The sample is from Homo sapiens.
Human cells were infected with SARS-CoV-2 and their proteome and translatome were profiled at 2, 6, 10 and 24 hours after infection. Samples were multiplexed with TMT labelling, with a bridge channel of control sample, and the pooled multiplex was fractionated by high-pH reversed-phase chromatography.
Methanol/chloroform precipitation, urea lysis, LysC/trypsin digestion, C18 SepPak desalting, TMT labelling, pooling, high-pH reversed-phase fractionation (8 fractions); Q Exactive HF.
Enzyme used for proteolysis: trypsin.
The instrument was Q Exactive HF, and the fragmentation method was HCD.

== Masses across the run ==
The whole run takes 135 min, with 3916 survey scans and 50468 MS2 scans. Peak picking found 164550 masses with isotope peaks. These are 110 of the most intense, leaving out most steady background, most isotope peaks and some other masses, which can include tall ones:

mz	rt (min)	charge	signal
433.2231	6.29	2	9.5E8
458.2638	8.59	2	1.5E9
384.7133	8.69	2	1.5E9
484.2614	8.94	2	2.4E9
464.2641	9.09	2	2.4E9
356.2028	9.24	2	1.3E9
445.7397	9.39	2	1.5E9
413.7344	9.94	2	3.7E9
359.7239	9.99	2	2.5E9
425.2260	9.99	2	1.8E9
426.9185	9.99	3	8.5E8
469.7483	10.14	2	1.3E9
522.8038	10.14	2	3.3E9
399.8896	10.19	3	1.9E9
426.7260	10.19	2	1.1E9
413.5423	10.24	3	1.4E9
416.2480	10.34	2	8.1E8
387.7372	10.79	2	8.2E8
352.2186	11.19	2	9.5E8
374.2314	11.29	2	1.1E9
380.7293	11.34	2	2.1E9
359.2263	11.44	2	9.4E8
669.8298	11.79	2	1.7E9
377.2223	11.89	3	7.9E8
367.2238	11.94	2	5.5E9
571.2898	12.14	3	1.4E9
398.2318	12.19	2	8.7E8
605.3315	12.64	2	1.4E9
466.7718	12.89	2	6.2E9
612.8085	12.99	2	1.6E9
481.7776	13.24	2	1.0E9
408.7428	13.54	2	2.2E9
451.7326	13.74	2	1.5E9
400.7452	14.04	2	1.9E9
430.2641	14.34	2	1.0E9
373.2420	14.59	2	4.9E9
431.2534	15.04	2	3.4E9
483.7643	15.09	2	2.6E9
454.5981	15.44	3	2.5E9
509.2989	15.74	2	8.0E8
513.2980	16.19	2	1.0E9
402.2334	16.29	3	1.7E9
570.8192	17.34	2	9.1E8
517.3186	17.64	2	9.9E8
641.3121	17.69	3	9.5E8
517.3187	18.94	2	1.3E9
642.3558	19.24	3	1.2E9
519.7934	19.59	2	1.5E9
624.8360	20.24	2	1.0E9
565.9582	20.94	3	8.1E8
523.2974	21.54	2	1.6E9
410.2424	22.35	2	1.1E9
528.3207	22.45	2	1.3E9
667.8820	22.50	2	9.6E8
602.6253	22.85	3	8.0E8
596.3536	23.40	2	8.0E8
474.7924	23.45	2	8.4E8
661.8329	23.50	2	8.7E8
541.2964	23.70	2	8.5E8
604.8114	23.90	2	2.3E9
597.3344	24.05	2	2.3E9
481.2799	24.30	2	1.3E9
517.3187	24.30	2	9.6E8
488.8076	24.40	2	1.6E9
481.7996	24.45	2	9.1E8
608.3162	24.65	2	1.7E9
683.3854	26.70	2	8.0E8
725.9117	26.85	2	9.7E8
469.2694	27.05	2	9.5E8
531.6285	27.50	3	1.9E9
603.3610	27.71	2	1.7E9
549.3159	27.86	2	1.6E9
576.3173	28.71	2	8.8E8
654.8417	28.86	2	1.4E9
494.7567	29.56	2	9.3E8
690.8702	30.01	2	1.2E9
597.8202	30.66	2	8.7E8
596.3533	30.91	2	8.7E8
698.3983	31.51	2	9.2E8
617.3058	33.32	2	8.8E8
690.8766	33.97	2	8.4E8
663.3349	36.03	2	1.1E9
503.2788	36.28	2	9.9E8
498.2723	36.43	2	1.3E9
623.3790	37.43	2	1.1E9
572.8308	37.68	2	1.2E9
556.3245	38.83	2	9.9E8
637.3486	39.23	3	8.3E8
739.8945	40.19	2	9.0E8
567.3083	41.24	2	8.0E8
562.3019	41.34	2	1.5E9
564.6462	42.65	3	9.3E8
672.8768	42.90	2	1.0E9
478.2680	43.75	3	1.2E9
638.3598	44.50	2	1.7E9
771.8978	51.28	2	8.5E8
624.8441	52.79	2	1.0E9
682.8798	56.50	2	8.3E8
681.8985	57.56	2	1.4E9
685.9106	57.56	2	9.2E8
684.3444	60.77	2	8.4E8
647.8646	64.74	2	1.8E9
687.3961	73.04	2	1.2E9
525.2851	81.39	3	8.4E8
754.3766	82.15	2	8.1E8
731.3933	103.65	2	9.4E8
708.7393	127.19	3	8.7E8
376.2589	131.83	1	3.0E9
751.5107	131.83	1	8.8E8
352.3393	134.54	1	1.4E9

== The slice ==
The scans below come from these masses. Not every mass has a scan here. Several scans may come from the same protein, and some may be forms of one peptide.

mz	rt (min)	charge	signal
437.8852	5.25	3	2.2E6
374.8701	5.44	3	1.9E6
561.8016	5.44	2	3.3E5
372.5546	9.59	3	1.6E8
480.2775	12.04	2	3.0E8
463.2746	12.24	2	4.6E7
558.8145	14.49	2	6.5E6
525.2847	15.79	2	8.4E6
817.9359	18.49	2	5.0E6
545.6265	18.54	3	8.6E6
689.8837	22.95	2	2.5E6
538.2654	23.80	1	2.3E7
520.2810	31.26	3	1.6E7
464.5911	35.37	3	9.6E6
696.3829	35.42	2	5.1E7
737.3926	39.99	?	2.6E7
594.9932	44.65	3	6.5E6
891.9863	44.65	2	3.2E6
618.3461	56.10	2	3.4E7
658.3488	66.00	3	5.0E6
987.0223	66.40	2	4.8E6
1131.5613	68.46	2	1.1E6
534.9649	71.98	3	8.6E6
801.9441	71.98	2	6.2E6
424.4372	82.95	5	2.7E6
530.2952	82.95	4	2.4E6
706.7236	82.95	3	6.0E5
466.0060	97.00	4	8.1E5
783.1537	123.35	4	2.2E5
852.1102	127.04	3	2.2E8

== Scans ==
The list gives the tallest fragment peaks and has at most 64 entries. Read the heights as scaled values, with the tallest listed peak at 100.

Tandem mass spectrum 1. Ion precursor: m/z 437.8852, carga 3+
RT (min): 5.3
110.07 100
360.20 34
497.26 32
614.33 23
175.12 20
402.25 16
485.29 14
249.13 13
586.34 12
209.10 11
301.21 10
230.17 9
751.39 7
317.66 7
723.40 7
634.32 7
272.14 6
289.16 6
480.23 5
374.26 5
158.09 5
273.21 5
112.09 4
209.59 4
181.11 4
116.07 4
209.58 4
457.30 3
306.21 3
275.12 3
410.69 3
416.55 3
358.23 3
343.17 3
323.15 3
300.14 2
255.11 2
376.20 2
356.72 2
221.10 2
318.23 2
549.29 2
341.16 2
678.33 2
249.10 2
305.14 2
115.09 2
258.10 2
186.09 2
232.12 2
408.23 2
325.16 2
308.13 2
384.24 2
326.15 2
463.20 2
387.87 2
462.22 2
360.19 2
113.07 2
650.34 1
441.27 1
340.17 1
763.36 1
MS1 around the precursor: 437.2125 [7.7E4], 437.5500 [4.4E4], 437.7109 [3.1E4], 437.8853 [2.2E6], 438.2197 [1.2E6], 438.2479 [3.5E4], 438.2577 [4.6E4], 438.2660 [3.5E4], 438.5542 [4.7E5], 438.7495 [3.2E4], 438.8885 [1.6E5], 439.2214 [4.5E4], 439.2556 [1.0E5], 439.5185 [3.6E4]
Assignment: (tmt)-ATM(ox)EHHANR, probability 0.99
Ions assigned: y1 = 175.12, y2 = 289.16, y3 = 360.20, y4 = 497.26, y4(2+) = 249.13, y5 = 634.32, y5(2+) = 317.66, y6 = 763.36, b1 = 301.21, b2 = 402.25, b3 = 549.29, b4 = 678.33, y1-NH3 = 158.09, y2-NH3 = 272.14, y3-NH3 = 343.17, y4-NH3 = 480.23, b2-H2O = 384.24, b3-CH4SO = 485.29, b4-CH4SO = 614.33, b5-CH4SO = 751.39, a1 = 273.21, a2 = 374.26, a4 = 650.34, p-CH4SO(3+) = 416.55, internal HA-CO = 181.11, internal AN = 186.09, internal HA = 209.10, internal HH = 275.12, internal HAN = 323.15, immonium H = 110.07, immonium R-NH3 = 112.09, cleaved tag = 230.17

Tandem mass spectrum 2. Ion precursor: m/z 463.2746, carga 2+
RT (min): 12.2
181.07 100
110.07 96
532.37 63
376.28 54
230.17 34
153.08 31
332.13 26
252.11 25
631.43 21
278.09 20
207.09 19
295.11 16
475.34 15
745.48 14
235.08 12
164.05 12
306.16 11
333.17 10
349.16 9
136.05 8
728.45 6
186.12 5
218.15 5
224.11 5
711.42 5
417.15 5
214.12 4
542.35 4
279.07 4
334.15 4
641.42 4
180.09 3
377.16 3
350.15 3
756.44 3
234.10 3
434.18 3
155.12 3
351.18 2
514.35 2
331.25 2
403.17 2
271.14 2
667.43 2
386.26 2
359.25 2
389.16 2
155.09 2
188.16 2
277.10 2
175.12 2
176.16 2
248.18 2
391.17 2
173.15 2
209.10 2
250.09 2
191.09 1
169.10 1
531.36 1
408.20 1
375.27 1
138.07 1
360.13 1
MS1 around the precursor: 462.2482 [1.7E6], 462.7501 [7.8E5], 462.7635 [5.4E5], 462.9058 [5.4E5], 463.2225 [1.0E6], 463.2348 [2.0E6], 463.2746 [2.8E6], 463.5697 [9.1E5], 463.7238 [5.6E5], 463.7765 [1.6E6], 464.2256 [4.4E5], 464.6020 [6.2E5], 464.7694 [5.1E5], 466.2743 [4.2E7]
Assignment: none found

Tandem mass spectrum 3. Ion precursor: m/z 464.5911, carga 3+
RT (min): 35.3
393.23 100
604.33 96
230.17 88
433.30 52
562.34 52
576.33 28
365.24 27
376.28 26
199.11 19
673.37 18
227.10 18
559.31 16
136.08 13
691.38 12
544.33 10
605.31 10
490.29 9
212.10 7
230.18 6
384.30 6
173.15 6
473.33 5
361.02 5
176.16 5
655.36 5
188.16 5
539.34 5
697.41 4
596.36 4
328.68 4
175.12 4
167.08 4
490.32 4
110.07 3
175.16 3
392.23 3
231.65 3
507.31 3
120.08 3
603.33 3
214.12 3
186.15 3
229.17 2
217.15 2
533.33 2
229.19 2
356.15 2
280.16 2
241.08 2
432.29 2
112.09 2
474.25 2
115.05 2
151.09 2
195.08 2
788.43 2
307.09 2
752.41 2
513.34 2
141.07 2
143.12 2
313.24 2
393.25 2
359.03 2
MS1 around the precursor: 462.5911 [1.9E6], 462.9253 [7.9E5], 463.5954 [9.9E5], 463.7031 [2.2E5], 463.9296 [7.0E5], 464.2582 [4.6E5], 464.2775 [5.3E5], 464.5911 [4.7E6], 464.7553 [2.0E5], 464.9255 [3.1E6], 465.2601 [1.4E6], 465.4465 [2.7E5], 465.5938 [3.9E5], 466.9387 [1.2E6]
Assignment: (tmt)-YPNPEEGK(tmt), probability 0.99
Ions assigned: y1 = 376.28, y2 = 433.30, y2(2+) = 217.15, y3 = 562.34, y4 = 691.38, y5 = 788.43, b1 = 393.23, b2 = 490.29, b3 = 604.33, y3-H2O = 544.33, y4-H2O = 673.37, a1 = 365.24, a3 = 576.33, internal PE-CO = 199.11, internal PN = 212.10, internal PE = 227.10, internal PEE = 356.15, immonium Y = 136.08, cleaved tag = 230.17

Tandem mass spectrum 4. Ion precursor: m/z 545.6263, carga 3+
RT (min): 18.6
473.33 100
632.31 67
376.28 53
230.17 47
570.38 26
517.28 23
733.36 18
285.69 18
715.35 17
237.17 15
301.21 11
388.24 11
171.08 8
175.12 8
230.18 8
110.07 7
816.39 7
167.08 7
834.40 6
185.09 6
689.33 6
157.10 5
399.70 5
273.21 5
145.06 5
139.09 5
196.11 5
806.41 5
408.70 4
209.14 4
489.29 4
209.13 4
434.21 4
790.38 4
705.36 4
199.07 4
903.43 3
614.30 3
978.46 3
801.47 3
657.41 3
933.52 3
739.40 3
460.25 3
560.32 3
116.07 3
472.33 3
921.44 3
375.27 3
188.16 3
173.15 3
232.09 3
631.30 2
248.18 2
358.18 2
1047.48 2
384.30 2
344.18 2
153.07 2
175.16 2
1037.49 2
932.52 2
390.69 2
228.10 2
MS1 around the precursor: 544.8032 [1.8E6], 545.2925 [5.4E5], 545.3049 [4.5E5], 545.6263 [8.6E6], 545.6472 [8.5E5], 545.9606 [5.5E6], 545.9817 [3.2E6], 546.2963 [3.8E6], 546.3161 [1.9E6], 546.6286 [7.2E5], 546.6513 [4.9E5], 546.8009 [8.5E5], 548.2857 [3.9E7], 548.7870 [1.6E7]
Assignment: (tmt)-ASEDTTSGSPPK(tmt), probability 0.99
Ions assigned: y1 = 376.28, y2 = 473.33, y2(2+) = 237.17, y3 = 570.38, y3(2+) = 285.69, y4 = 657.41, y6 = 801.47, b1 = 301.21, b2 = 388.24, b3 = 517.28, b4 = 632.31, b5 = 733.36, b6 = 834.40, b7 = 921.44, b8 = 978.46, b4-H2O = 614.30, b5-H2O = 715.35, b6-H2O = 816.39, b7-H2O = 903.43, b9-H2O = 1047.48, a1 = 273.21, a3 = 489.29, a5 = 705.36, a6 = 806.41, internal SG = 145.06, internal SP-CO = 157.10, internal SP-H2O = 167.08, internal SP = 185.09, internal SGS = 232.09, cleaved tag = 230.17

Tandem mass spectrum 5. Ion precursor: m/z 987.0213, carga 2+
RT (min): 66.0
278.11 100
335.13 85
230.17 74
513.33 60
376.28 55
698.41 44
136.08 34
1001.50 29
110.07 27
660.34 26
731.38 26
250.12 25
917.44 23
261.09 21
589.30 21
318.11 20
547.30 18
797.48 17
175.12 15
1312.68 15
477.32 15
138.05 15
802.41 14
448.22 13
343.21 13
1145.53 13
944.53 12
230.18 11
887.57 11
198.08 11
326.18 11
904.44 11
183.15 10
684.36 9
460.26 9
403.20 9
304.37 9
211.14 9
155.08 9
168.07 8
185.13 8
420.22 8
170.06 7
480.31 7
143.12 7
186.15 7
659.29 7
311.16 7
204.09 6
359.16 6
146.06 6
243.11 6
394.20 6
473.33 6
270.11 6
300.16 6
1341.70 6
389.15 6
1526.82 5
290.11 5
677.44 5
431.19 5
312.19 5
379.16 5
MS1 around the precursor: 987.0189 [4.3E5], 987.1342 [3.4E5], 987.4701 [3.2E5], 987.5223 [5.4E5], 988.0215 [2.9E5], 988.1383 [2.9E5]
Assignment: NYGILADATEQVGQHK(tmt), probability 0.99
Ions assigned: y1 = 376.28, y2 = 513.33, y4 = 698.41, y5 = 797.48, y10 = 1341.70, b2 = 278.11, b3 = 335.13, b4 = 448.22, b2-NH3 = 261.09, b3-NH3 = 318.11, b4-NH3 = 431.19, a2 = 250.12, a4 = 420.22, internal LA = 185.13, internal LAD = 300.16, internal TEQ = 359.16, immonium H = 110.07, immonium Y = 136.08, cleaved tag = 230.17

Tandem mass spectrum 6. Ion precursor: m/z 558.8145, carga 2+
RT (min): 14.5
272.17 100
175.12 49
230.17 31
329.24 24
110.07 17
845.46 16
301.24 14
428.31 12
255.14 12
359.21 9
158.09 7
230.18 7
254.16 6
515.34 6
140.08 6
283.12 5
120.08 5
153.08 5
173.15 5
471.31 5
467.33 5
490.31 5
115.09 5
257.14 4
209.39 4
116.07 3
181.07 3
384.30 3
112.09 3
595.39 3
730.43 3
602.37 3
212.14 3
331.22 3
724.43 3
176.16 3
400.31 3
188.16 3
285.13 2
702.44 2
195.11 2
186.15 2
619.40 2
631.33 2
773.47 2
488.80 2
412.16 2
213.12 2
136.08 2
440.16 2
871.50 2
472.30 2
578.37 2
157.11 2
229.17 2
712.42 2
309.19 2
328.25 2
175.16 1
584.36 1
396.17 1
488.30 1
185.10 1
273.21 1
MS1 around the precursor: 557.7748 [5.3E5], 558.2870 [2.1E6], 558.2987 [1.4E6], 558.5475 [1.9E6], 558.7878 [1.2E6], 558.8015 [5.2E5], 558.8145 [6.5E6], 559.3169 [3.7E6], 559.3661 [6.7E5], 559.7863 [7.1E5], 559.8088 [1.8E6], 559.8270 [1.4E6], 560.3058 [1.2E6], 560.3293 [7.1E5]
Assignment: (tmt)-VVSSQDPR, probability 0.99
Ions assigned: y1 = 175.12, y2 = 272.17, b1 = 329.24, b2 = 428.31, b3 = 515.34, b4 = 602.37, b5 = 730.43, b6 = 845.46, y1-H2O = 157.11, y1-NH3 = 158.09, y2-H2O = 254.16, y2-NH3 = 255.14, b4-H2O = 584.36, b5-H2O = 712.42, a1 = 301.24, a2 = 400.31, a5 = 702.44, immonium R-NH3 = 112.09, cleaved tag = 230.17

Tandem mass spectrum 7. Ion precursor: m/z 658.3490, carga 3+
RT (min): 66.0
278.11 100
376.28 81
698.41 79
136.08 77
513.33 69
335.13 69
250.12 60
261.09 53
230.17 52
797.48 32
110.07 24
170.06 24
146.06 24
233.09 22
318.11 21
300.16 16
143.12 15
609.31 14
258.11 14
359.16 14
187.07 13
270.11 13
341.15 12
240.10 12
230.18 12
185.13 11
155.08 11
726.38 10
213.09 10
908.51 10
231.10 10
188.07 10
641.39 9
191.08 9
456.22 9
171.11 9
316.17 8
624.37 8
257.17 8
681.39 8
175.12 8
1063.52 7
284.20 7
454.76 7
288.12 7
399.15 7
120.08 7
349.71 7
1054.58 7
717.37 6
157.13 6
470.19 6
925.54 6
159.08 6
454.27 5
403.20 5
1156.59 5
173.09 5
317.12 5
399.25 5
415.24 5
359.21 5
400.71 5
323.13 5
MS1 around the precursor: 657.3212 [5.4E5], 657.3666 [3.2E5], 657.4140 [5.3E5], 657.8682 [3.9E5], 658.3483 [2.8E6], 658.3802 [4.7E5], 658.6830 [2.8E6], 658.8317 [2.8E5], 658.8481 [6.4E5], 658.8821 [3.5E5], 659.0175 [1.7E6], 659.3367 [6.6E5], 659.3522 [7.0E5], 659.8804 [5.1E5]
The same neutral mass as scan 5, in a different charge state and at about the same time. Shared peaks include scan 5's b2, b3, y1, y2, y4 and y5.
Assignment: NYGILADATEQVGQHK(tmt), probability 0.99
Ions assigned: y1 = 376.28, y2 = 513.33, y2(2+) = 257.17, y3 = 641.39, y4 = 698.41, y4(2+) = 349.71, y5 = 797.48, y5(2+) = 399.25, y6 = 925.54, y7 = 1054.58, b2 = 278.11, b3 = 335.13, y3-NH3 = 624.37, y4-NH3 = 681.39, y6-NH3 = 908.51, y6-NH3(2+) = 454.76, b2-NH3 = 261.09, b3-H2O = 317.12, b3-NH3 = 318.11, a2 = 250.12, internal GI-CO = 143.12, internal AT-H2O = 155.08, internal LA-CO = 157.13, internal AD-CO = 159.08, internal GI = 171.11, internal AT = 173.09, internal LA = 185.13, internal AD = 187.07, internal TE-H2O = 213.09, internal TE = 231.10, internal EQ-H2O = 240.10, internal EQ = 258.11, internal DAT-H2O = 270.11, internal GIL = 284.20, internal DAT = 288.12, internal LAD = 300.16, internal TEQ-H2O = 341.15, internal TEQ = 359.16, immonium H = 110.07, immonium Y = 136.08, cleaved tag = 230.17

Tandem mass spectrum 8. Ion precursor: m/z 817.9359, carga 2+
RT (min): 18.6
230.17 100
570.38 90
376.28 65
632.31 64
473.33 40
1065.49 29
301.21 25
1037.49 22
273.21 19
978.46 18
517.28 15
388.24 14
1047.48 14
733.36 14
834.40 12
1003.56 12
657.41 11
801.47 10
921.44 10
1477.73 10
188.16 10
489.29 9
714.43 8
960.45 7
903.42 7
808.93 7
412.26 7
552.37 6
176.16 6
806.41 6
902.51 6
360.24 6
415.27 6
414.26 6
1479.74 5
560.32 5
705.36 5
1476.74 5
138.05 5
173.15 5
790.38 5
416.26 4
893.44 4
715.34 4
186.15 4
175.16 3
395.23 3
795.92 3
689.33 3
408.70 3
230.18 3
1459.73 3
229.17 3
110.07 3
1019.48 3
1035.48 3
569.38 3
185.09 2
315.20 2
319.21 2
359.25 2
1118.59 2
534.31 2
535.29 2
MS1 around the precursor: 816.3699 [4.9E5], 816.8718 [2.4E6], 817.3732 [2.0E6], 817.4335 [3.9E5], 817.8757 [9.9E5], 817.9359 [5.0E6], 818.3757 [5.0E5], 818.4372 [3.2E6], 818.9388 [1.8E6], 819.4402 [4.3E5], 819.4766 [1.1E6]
Same neutral mass as scan 4, at another charge and at about the same time. Shared peaks include that scan's b6, b7, b8, y1, y2, y3, y4 and y6.
Assignment: (tmt)-ASEDTTSGSPPK(tmt), probability 0.99
Ions assigned: y1 = 376.28, y2 = 473.33, y3 = 570.38, y4 = 657.41, y5 = 714.43, y6 = 801.47, y7 = 902.51, y8 = 1003.56, y9 = 1118.59, b1 = 301.21, b2 = 388.24, b3 = 517.28, b4 = 632.31, b5 = 733.36, b6 = 834.40, b7 = 921.44, b8 = 978.46, b9 = 1065.49, y1-NH3 = 359.25, y3-H2O = 552.37, b5-H2O = 715.34, b7-H2O = 903.42, b8-H2O = 960.45, b9-H2O = 1047.48, a1 = 273.21, a2 = 360.24, a3 = 489.29, a5 = 705.36, a6 = 806.41, a7 = 893.44, a9 = 1037.49, p-H2O(2+) = 808.93, internal SP = 185.09, cleaved tag = 230.17

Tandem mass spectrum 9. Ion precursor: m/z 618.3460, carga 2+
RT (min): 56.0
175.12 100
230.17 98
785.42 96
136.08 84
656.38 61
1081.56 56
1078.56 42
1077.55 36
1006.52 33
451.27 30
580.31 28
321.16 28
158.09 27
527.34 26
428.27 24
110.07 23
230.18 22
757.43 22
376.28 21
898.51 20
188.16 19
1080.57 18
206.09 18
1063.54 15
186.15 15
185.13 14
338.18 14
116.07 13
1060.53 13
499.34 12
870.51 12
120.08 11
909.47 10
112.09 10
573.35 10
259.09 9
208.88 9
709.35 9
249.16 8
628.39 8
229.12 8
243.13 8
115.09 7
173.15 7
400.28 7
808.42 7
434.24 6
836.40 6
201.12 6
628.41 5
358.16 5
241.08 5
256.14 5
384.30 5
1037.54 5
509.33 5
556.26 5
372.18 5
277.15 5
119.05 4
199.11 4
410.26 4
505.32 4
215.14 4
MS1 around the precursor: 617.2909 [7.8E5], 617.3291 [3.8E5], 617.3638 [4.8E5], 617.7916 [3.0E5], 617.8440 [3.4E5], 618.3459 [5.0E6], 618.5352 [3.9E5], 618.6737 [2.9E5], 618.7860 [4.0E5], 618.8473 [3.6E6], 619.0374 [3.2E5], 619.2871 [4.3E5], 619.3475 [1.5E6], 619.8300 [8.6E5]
Assignment: (tmt)-PTVEELYR, probability 0.99
Ions assigned: y1 = 175.12, y2 = 338.18, y3 = 451.27, y4 = 580.31, y5 = 709.35, y6 = 808.42, y7 = 909.47, b2 = 428.27, b3 = 527.34, b4 = 656.38, b5 = 785.42, b6 = 898.51, y1-NH3 = 158.09, y2-NH3 = 321.16, y3-NH3 = 434.24, b2-H2O = 410.26, b3-H2O = 509.33, a2 = 400.28, a3 = 499.34, a4 = 628.39, a5 = 757.43, a6 = 870.51, internal TV = 201.12, internal EL-CO = 215.14, internal VE = 229.12, internal EE-H2O = 241.08, internal EL = 243.13, internal LY-CO = 249.16, internal EE = 259.09, internal LY = 277.15, internal VEE = 358.16, internal EEL = 372.18, immonium R-NH3 = 112.09, immonium Y = 136.08, cleaved tag = 230.17

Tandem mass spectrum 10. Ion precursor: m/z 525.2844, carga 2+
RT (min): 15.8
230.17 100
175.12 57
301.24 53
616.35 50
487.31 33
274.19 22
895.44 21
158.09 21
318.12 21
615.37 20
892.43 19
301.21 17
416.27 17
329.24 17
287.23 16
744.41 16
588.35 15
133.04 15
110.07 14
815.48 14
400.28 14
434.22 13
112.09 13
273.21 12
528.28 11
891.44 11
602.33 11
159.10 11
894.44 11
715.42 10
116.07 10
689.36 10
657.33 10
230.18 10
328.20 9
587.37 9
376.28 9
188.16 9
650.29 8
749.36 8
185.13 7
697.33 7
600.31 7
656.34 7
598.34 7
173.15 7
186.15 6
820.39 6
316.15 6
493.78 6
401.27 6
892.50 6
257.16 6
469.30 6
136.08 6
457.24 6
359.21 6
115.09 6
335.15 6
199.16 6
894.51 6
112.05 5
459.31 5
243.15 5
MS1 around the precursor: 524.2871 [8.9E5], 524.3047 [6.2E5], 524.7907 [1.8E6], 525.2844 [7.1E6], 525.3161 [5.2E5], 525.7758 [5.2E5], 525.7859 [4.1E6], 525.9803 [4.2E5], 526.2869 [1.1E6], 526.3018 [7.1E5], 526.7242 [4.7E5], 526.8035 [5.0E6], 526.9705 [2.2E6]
Assignment: (tmt)-AVSEVC(cam)R, probability 0.99
Ions assigned: y1 = 175.12, y2 = 335.15, y3 = 434.22, y5 = 650.29, y6 = 749.36, b1 = 301.21, b2 = 400.28, b3 = 487.31, b4 = 616.35, b5 = 715.42, y1-NH3 = 158.09, y2-NH3 = 318.12, b3-H2O = 469.30, b4-H2O = 598.34, a1 = 273.21, a3 = 459.31, a4 = 588.35, internal VSE = 316.15, immonium R-NH3 = 112.09, immonium C(cam) = 133.04, cleaved tag = 230.17

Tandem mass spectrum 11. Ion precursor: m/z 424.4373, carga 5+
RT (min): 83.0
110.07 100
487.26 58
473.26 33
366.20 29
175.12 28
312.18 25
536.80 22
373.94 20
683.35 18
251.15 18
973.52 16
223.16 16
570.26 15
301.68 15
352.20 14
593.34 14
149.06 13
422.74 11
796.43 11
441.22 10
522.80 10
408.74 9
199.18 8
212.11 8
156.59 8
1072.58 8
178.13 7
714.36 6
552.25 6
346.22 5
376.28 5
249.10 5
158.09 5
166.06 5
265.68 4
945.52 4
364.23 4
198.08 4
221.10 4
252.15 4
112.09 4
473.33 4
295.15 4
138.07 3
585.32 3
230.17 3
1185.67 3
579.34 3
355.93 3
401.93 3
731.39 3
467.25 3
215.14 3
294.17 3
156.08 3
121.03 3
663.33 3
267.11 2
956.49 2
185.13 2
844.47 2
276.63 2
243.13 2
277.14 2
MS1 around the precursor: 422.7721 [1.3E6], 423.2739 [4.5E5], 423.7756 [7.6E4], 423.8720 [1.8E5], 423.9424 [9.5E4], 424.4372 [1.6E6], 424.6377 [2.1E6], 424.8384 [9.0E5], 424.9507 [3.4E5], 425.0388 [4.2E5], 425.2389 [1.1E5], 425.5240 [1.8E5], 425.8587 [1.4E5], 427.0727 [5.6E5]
Assignment: (tmt)-TRDELEVIHLIEEHR, probability 0.99
Ions assigned: y1 = 175.12, y2 = 312.18, y2(2+) = 156.59, y3 = 441.22, y4 = 570.26, y5 = 683.35, y6 = 796.43, y7(2+) = 467.25, b3(2+) = 301.68, b4 = 731.39, b4(2+) = 366.20, b5 = 844.47, b5(2+) = 422.74, b6 = 973.52, b6(2+) = 487.26, b7 = 1072.58, b7(2+) = 536.80, b8 = 1185.67, b8(2+) = 593.34, y1-NH3 = 158.09, y2-H2O = 294.17, y2-NH3 = 295.15, y3-H2O(2+) = 212.11, y4-H2O = 552.25, y4-H2O(2+) = 276.63, b3-NH3 = 585.32, b4-NH3 = 714.36, b6-NH3 = 956.49, a6 = 945.52, internal EL-CO = 215.14, internal IH-CO = 223.16, internal EL = 243.13, internal EH-H2O = 249.10, internal IH = 251.15, internal EH = 267.11, internal IHL = 364.23, immonium H = 110.07, immonium R-NH3 = 112.09, cleaved tag = 230.17

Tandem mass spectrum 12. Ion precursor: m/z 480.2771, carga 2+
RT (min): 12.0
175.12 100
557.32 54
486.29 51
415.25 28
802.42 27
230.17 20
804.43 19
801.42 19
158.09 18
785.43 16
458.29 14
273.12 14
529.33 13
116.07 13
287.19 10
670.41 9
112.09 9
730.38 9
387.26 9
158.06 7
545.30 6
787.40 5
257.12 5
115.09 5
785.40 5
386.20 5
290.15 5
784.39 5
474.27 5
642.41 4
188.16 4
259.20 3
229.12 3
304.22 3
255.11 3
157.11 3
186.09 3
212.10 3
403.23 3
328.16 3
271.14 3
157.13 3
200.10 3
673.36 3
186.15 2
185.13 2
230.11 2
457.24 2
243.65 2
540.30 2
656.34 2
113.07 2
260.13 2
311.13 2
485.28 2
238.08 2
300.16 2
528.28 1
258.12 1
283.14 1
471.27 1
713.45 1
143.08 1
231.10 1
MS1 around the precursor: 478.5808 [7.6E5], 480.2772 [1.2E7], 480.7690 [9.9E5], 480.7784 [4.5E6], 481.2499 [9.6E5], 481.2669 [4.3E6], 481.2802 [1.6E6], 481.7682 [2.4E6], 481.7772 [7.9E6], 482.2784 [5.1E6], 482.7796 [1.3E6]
Assignment: (tmt)-GQAALDR, probability 0.99
Ions assigned: y1 = 175.12, y2 = 290.15, y3 = 403.23, y4 = 474.27, y5 = 545.30, y6 = 673.36, b1 = 287.19, b2 = 415.25, b3 = 486.29, b4 = 557.32, b5 = 670.41, b6 = 785.43, y1-H2O = 157.11, y1-NH3 = 158.09, y2-NH3 = 273.12, y3-NH3 = 386.20, y4-NH3 = 457.24, y5-NH3 = 528.28, y6-NH3 = 656.34, b4-NH3 = 540.30, a1 = 259.20, a2 = 387.26, a3 = 458.29, a4 = 529.33, a5 = 642.41, p-H2O(2+) = 471.27, internal AA-CO = 115.09, internal AA = 143.08, internal AL-CO = 157.13, internal AL = 185.13, internal QA = 200.10, internal LD = 229.12, internal QAA = 271.14, internal ALD = 300.16, immonium R-NH3 = 112.09, cleaved tag = 230.17

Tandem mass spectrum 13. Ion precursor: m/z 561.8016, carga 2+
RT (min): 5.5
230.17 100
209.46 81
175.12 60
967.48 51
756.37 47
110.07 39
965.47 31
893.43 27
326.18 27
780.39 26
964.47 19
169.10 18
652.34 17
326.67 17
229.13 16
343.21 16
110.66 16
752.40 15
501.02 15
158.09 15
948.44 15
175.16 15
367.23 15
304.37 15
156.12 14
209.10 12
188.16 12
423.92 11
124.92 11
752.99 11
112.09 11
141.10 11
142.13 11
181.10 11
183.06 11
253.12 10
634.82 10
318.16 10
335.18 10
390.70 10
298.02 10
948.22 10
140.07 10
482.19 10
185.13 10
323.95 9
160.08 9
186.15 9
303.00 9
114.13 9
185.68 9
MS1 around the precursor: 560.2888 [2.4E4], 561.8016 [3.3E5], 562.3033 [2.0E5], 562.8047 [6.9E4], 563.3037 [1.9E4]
Assignment: (tmt)-HGNNQPAR, probability 0.85
Ions assigned: y1 = 175.12, y3 = 343.21, y7 = 756.37, b1 = 367.23, b4 = 652.34, b4(2+) = 326.67, b5 = 780.39, b5(2+) = 390.70, y1-NH3 = 158.09, y2-NH3 = 229.13, y3-NH3 = 326.18, b4-NH3(2+) = 318.16, a5 = 752.40, immonium H = 110.07, immonium R-NH3 = 112.09, cleaved tag = 230.17

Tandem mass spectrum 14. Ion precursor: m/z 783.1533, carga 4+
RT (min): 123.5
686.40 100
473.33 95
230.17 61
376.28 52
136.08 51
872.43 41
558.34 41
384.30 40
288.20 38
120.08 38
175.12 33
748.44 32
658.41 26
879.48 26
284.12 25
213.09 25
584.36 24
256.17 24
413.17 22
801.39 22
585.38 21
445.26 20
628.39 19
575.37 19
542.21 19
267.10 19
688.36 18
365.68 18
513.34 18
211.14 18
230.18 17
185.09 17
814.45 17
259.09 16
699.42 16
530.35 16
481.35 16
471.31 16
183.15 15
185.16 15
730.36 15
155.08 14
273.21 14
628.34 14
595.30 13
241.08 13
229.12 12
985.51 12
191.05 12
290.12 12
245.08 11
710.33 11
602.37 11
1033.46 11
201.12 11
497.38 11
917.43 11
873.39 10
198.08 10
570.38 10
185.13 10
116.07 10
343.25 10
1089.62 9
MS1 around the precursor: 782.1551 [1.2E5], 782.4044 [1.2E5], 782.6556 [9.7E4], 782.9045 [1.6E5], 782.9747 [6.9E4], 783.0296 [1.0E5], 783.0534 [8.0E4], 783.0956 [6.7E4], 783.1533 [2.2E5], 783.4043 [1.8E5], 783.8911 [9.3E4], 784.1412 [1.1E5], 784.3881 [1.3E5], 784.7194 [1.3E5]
Assignment: (tmt)-LLEYMPLPPEEAENGENAGNEEPK(tmt) with an M+1 precursor, probability 0.60; (tmt)-LLEYMPLPPEEAEN(deam)GENAGNEEPK(tmt), probability 0.20; (tmt)-LLEYMPLPPEEAENGEN(deam)AGNEEPK(tmt), probability 0.05
A deamidated peptide is hard to tell from a heavier isotope of the unmodified one.
Ions assigned, assuming the first: y1 = 376.28, y2 = 473.33, y3 = 602.37, b1 = 343.25, b3 = 585.38, b4 = 748.44, b5 = 879.48, b7 = 1089.62, y3-H2O = 584.36, immonium Y = 136.08, cleaved tag = 230.17

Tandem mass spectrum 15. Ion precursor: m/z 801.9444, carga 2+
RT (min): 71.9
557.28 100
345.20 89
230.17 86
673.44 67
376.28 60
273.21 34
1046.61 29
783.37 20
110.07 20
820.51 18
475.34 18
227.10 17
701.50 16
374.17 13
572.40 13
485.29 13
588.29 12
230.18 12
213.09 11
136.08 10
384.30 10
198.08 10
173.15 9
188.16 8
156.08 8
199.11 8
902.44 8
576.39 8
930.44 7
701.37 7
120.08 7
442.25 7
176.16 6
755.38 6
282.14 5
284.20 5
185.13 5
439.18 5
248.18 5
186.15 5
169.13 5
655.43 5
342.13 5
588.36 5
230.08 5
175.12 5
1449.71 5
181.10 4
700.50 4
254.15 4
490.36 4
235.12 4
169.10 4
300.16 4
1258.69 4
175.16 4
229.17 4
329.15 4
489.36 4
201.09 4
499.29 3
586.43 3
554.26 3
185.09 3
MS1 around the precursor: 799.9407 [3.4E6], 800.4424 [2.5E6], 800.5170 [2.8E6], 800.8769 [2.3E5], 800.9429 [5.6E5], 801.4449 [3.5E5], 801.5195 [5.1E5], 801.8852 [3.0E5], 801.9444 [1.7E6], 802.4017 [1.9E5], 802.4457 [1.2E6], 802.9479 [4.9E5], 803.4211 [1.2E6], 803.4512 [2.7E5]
Assignment: (tmt)-DPDPEFPTVK(tmt), probability 0.99
Ions assigned: y1 = 376.28, y2 = 475.34, y3 = 576.39, y4 = 673.44, y5 = 820.51, y7 = 1046.61, y9 = 1258.69, b1 = 345.20, b2 = 442.25, b3 = 557.28, b5 = 783.37, b6 = 930.44, y4-H2O = 655.43, a5 = 755.38, a6 = 902.44, internal PT-H2O = 181.10, internal PD-CO = 185.09, internal PT = 199.11, internal PD = 213.09, internal PE = 227.10, internal DPE = 342.13, internal PEF = 374.17, internal PDPE = 439.18, immonium F = 120.08, cleaved tag = 230.17

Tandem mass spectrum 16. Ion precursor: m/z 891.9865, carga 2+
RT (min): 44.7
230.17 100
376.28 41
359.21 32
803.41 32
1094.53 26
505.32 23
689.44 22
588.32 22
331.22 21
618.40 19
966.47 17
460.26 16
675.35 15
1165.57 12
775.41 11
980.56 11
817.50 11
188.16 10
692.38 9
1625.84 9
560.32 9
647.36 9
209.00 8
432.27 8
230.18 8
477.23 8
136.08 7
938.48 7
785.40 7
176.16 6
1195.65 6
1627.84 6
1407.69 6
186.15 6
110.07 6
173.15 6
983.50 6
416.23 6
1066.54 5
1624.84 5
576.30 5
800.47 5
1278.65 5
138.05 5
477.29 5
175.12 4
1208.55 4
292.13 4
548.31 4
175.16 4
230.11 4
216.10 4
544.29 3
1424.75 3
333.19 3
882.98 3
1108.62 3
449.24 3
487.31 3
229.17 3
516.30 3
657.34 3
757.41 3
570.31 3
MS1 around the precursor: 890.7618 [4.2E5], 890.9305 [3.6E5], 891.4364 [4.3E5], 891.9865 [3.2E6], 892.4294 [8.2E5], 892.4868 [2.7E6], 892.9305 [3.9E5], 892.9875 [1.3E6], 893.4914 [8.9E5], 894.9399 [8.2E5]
Assignment: (tmt)-ETQSQYQALEK(tmt), probability 0.99
Ions assigned: y1 = 376.28, y2 = 505.32, y3 = 618.40, y4 = 689.44, y5 = 817.50, y6 = 980.56, y7 = 1108.62, y8 = 1195.65, y10 = 1424.75, b1 = 359.21, b2 = 460.26, b3 = 588.32, b4 = 675.35, b5 = 803.41, b6 = 966.47, b7 = 1094.53, b8 = 1165.57, b9 = 1278.65, b10 = 1407.69, y2-H2O = 487.31, y5-NH3 = 800.47, b3-H2O = 570.31, b4-H2O = 657.34, b5-H2O = 785.40, a1 = 331.22, a2 = 432.27, a3 = 560.32, a4 = 647.36, a5 = 775.41, a6 = 938.48, a7 = 1066.54, p-H2O(2+) = 882.98, internal QS = 216.10, internal TQ = 230.11, internal QY = 292.13, immonium Y = 136.08, cleaved tag = 230.17

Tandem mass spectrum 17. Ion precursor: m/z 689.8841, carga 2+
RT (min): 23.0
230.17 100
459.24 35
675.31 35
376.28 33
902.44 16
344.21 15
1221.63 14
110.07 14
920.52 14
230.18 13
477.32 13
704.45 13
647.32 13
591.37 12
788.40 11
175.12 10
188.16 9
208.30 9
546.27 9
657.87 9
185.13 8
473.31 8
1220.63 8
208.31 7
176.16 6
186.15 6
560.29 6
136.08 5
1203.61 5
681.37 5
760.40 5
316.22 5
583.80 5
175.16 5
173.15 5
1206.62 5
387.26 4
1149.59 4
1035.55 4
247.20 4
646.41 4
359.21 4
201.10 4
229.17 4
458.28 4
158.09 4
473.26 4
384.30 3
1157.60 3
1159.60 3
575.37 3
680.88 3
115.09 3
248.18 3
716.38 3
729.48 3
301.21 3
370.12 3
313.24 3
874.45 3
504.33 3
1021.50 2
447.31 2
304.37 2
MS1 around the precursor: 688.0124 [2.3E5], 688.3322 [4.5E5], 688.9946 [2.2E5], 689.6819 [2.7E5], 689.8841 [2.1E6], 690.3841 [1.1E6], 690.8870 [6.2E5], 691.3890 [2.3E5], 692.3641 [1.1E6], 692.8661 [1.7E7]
Assignment: (tmt)-NDSELNTK(tmt), probability 0.99
Ions assigned: y1 = 376.28, y2 = 477.32, y3 = 591.37, y4 = 704.45, y6 = 920.52, y7 = 1035.55, b1 = 344.21, b2 = 459.24, b3 = 546.27, b4 = 675.31, b5 = 788.40, b6 = 902.44, a1 = 316.22, a4 = 647.32, a5 = 760.40, a6 = 874.45, p-H2O(2+) = 680.88, p-NH3(2+) = 681.37, cleaved tag = 230.17

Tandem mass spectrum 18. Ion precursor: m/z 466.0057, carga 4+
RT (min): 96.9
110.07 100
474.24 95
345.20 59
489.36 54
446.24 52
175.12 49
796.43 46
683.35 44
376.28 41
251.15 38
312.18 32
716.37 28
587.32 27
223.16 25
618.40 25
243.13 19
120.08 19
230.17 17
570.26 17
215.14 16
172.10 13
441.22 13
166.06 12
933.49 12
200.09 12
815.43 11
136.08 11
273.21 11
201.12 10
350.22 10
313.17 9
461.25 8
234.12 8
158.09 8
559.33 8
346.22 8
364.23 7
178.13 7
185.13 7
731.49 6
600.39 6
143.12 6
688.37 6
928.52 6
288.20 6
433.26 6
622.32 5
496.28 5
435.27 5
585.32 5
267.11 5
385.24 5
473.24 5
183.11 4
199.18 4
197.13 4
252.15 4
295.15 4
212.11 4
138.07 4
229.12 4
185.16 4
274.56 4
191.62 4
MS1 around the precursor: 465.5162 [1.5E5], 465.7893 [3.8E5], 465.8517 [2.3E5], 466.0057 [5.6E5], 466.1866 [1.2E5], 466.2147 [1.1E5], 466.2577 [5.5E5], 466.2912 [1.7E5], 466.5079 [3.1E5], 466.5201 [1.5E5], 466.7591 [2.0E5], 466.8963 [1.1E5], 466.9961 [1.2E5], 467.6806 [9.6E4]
Relative to scan 11, the neutral mass is about 257.16 Da lighter. Shared peaks include scan 11's y1, y2, y3, y4, y5 and y6. Shifted by that mass: scan 11's b4 to 474.24 (b2 here), b5 to 587.32 (b3 here), b6 to 716.37 (b4 here), b7 to 815.43 (b5 here), b8 to 928.52 (b6 here).
Assignment: (tmt)-DELEVIHLIEEHR, probability 0.99
Ions assigned: y1 = 175.12, y2 = 312.18, y3 = 441.22, y4 = 570.26, y5 = 683.35, y6 = 796.43, y7 = 933.49, b1 = 345.20, b2 = 474.24, b3 = 587.32, b4 = 716.37, b5 = 815.43, b6 = 928.52, y1-NH3 = 158.09, y2-NH3 = 295.15, y3-H2O(2+) = 212.11, a2 = 446.24, a3 = 559.33, a4 = 688.37, internal EV-CO = 201.12, internal EL-CO = 215.14, internal IH-CO = 223.16, internal EV = 229.12, internal EL = 243.13, internal IH = 251.15, internal EH = 267.11, internal VIH = 350.22, internal IHL = 364.23, immonium H = 110.07, cleaved tag = 230.17

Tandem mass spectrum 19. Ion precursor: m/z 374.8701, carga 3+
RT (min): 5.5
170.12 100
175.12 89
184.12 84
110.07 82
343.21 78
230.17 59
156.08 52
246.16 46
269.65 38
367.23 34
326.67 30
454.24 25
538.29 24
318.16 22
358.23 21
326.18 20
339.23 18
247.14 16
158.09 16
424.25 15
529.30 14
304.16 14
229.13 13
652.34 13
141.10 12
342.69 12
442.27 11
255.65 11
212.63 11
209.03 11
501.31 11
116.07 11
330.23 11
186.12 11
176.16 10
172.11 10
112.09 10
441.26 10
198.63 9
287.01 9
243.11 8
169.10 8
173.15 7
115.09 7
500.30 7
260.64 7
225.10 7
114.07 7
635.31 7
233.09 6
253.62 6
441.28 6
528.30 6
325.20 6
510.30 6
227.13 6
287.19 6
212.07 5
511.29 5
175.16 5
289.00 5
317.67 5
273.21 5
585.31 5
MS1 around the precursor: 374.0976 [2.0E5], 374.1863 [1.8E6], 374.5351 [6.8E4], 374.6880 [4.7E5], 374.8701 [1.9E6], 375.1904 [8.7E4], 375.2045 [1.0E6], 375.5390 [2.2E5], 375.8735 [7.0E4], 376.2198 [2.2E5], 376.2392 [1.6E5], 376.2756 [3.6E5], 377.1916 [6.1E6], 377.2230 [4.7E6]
Same neutral mass as scan 13, in a different charge state and at about the same time. The peaks in common include that scan's b1, b4, b4(2+), y1 and y3.
Assignment: (tmt)-HGNNQPAR, probability 0.99
Ions assigned: y1 = 175.12, y2 = 246.16, y3 = 343.21, y3(2+) = 172.11, y5 = 585.31, b1 = 367.23, b1(2+) = 184.12, b2 = 424.25, b2(2+) = 212.63, b3 = 538.29, b3(2+) = 269.65, b4 = 652.34, b4(2+) = 326.67, y1-NH3 = 158.09, y2-NH3 = 229.13, y3-H2O = 325.20, y3-NH3 = 326.18, y4-NH3 = 454.24, b3-H2O(2+) = 260.64, b4-NH3 = 635.31, b4-H2O(2+) = 317.67, b4-NH3(2+) = 318.16, a1 = 339.23, a3 = 510.30, internal PA-CO = 141.10, internal PA = 169.10, internal NQ = 243.11, immonium H = 110.07, immonium R-NH3 = 112.09, cleaved tag = 230.17

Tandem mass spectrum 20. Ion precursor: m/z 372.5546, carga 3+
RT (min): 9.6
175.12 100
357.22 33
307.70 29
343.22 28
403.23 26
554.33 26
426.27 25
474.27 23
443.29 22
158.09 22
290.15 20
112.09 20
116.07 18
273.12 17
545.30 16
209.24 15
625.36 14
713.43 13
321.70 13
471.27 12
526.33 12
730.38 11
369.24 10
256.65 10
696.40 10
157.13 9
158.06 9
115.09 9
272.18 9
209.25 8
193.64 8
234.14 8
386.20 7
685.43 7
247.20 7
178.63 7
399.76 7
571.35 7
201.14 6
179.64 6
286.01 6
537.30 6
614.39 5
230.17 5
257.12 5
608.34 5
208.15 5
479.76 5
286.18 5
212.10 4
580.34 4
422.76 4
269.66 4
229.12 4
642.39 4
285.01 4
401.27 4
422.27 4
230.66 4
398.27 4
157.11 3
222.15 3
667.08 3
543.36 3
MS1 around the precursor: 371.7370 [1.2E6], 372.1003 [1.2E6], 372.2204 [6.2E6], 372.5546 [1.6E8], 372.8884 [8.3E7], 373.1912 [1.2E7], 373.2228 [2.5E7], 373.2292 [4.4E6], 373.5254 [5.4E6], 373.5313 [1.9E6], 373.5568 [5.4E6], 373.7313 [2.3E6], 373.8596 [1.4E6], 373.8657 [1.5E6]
Relative to scan 12, the neutral mass is about 156.10 Da heavier. Shared peaks include that scan's y1, y2, y3, y4 and y5. Shifted by that mass: scan 12's b1 to 443.29 (b2 here), b2 to 571.35 (b3 here), b3 to 642.39 (b4 here), b4 to 713.43 (b5 here).
Assignment: (tmt)-RGQAALDR, probability 0.99
Ions assigned: y1 = 175.12, y2 = 290.15, y3 = 403.23, y4 = 474.27, y5 = 545.30, y7 = 730.38, b1(2+) = 193.64, b2 = 443.29, b2(2+) = 222.15, b3 = 571.35, b3(2+) = 286.18, b4 = 642.39, b4(2+) = 321.70, b5 = 713.43, b5(2+) = 357.22, b7(2+) = 471.27, y1-H2O = 157.11, y1-NH3 = 158.09, y2-NH3 = 273.12, y3-NH3 = 386.20, b2-NH3 = 426.27, b3-NH3 = 554.33, b4-NH3 = 625.36, b5-NH3 = 696.40, a3 = 543.36, a4 = 614.39, a5 = 685.43, internal LD = 229.12, internal GQA = 257.12, immonium R-NH3 = 112.09, cleaved tag = 230.17

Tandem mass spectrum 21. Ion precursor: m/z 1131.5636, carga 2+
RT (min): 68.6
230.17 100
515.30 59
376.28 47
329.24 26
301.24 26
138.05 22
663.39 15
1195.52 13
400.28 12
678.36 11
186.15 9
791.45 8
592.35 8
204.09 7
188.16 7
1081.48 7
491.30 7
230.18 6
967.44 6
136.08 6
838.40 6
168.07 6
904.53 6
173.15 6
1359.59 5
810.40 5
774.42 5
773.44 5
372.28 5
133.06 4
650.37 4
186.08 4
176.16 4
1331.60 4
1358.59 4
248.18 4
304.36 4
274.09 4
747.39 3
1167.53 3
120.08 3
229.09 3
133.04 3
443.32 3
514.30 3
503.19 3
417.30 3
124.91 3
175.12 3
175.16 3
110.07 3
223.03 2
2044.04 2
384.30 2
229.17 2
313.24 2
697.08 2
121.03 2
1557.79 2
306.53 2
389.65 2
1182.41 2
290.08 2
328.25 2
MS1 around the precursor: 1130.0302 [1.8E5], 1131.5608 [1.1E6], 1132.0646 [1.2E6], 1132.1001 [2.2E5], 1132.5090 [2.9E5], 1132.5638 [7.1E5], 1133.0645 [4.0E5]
Assignment: (tmt)-VADYC(cam)ENNYIQATDK(tmt), probability 0.99
Ions assigned: y1 = 376.28, y2 = 491.30, y3 = 592.35, y4 = 663.39, y5 = 791.45, y6 = 904.53, b1 = 329.24, b2 = 400.28, b3 = 515.30, b4 = 678.36, b5 = 838.40, b6 = 967.44, b7 = 1081.48, b8 = 1195.52, b9 = 1358.59, y5-H2O = 773.44, y5-NH3 = 774.42, a1 = 301.24, a2 = 372.28, a4 = 650.37, a5 = 810.40, a8 = 1167.53, internal NN = 229.09, internal C(cam)E = 290.08, immonium C(cam) = 133.04, immonium Y = 136.08, cleaved tag = 230.17, b9 iso1 = 1359.59

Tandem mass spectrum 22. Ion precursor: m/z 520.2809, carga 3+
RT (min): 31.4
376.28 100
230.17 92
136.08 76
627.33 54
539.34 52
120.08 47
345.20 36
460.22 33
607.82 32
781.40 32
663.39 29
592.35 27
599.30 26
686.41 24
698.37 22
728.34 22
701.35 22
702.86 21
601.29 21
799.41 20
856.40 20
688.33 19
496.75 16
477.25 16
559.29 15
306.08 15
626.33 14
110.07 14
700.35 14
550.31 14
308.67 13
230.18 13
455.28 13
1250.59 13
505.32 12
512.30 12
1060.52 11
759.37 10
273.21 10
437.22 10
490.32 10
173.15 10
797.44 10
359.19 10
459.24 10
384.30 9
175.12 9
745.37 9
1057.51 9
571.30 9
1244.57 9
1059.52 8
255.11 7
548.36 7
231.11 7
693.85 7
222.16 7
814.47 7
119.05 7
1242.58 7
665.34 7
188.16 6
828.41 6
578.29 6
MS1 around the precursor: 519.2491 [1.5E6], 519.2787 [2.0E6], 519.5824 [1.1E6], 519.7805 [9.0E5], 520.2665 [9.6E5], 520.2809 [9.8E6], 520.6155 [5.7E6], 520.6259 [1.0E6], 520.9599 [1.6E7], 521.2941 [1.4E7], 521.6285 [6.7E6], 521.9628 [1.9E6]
Assignment: (tmt)-DDREQFYK(tmt), probability 0.99
Ions assigned: y1 = 376.28, y2 = 539.34, y3 = 686.41, y4 = 814.47, y6(2+) = 550.31, y7(2+) = 607.82, b1 = 345.20, b2 = 460.22, b3(2+) = 308.67, b4 = 745.37, b5(2+) = 437.22, y4-NH3 = 797.44, b3-NH3 = 599.30, b4-NH3 = 728.34, b5-NH3 = 856.40, immonium F = 120.08, immonium Y = 136.08, cleaved tag = 230.17

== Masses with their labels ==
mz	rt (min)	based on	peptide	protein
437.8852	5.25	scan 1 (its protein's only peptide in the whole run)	(tmt)-ATM(ox)EHHANR	PDK1 (rests on one peptide)
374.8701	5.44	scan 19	(tmt)-HGNNQPAR	ABI1
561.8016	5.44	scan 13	(tmt)-HGNNQPAR	ABI1
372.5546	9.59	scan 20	(tmt)-RGQAALDR	RPL13A
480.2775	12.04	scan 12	(tmt)-GQAALDR	RPL13A
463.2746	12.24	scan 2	not assigned	-
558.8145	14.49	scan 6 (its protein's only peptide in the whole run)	(tmt)-VVSSQDPR	SPOUT1 (rests on one peptide)
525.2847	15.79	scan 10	(tmt)-AVSEVC(cam)R	RO60
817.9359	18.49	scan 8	(tmt)-ASEDTTSGSPPK(tmt)	API5
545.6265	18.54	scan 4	(tmt)-ASEDTTSGSPPK(tmt)	API5
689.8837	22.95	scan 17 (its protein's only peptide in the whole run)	(tmt)-NDSELNTK(tmt)	AP5M1 (rests on one peptide)
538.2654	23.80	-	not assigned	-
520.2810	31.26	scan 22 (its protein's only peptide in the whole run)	(tmt)-DDREQFYK(tmt)	UBE2G2 (rests on one peptide)
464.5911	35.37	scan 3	(tmt)-YPNPEEGK(tmt)	PGM2
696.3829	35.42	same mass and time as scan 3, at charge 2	(tmt)-YPNPEEGK(tmt)	PGM2
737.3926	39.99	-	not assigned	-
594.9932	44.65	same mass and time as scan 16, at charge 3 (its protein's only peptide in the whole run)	(tmt)-ETQSQYQALEK(tmt)	PPP1R9A (rests on one peptide)
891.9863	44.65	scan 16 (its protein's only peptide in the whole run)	(tmt)-ETQSQYQALEK(tmt)	PPP1R9A (rests on one peptide)
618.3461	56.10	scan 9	(tmt)-PTVEELYR	API5
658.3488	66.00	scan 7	NYGILADATEQVGQHK(tmt)	API5
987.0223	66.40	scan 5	NYGILADATEQVGQHK(tmt)	API5
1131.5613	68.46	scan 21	(tmt)-VADYC(cam)ENNYIQATDK(tmt)	ABI1
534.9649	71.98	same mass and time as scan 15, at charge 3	(tmt)-DPDPEFPTVK(tmt)	PGM2
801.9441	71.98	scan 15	(tmt)-DPDPEFPTVK(tmt)	PGM2
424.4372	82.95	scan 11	(tmt)-TRDELEVIHLIEEHR	RO60
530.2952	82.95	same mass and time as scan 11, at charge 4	(tmt)-TRDELEVIHLIEEHR	RO60
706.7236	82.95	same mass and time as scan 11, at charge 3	(tmt)-TRDELEVIHLIEEHR	RO60
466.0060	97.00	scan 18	(tmt)-DELEVIHLIEEHR	RO60
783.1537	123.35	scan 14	(tmt)-LLEYMPLPPEEAENGENAGNEEPK(tmt) with an M+1 precursor (uncertain)	API5
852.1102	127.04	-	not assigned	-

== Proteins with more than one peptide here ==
- Scans 3 and 15: 2 peptides of Phosphopentomutase (PGM2, Q96G03). These scans cover residues 283-300 of its 612 residues.
- Scans 4, 5, 7, 8, 9 and 14: 4 peptides of Apoptosis inhibitor 5 (API5, Q9BZZ5). These scans cover residues 2-25, 314-337 and 456-467 of its 524 residues.
- Scans 10, 11 and 18: 3 peptides of RNA-binding protein RO60 (RO60, P10155). These scans cover residues 114-120 and 238-252 of its 538 residues.
- Scans 12 and 20: 2 peptides of Large ribosomal subunit protein uL13 (RPL13A, P40429). These scans cover residues 94-101 of its 203 residues.
- Scans 13, 19 and 21: 2 peptides of Abl interactor 1 (ABI1, Q8IZP0). These scans cover residues 29-43 and 160-167 of its 508 residues.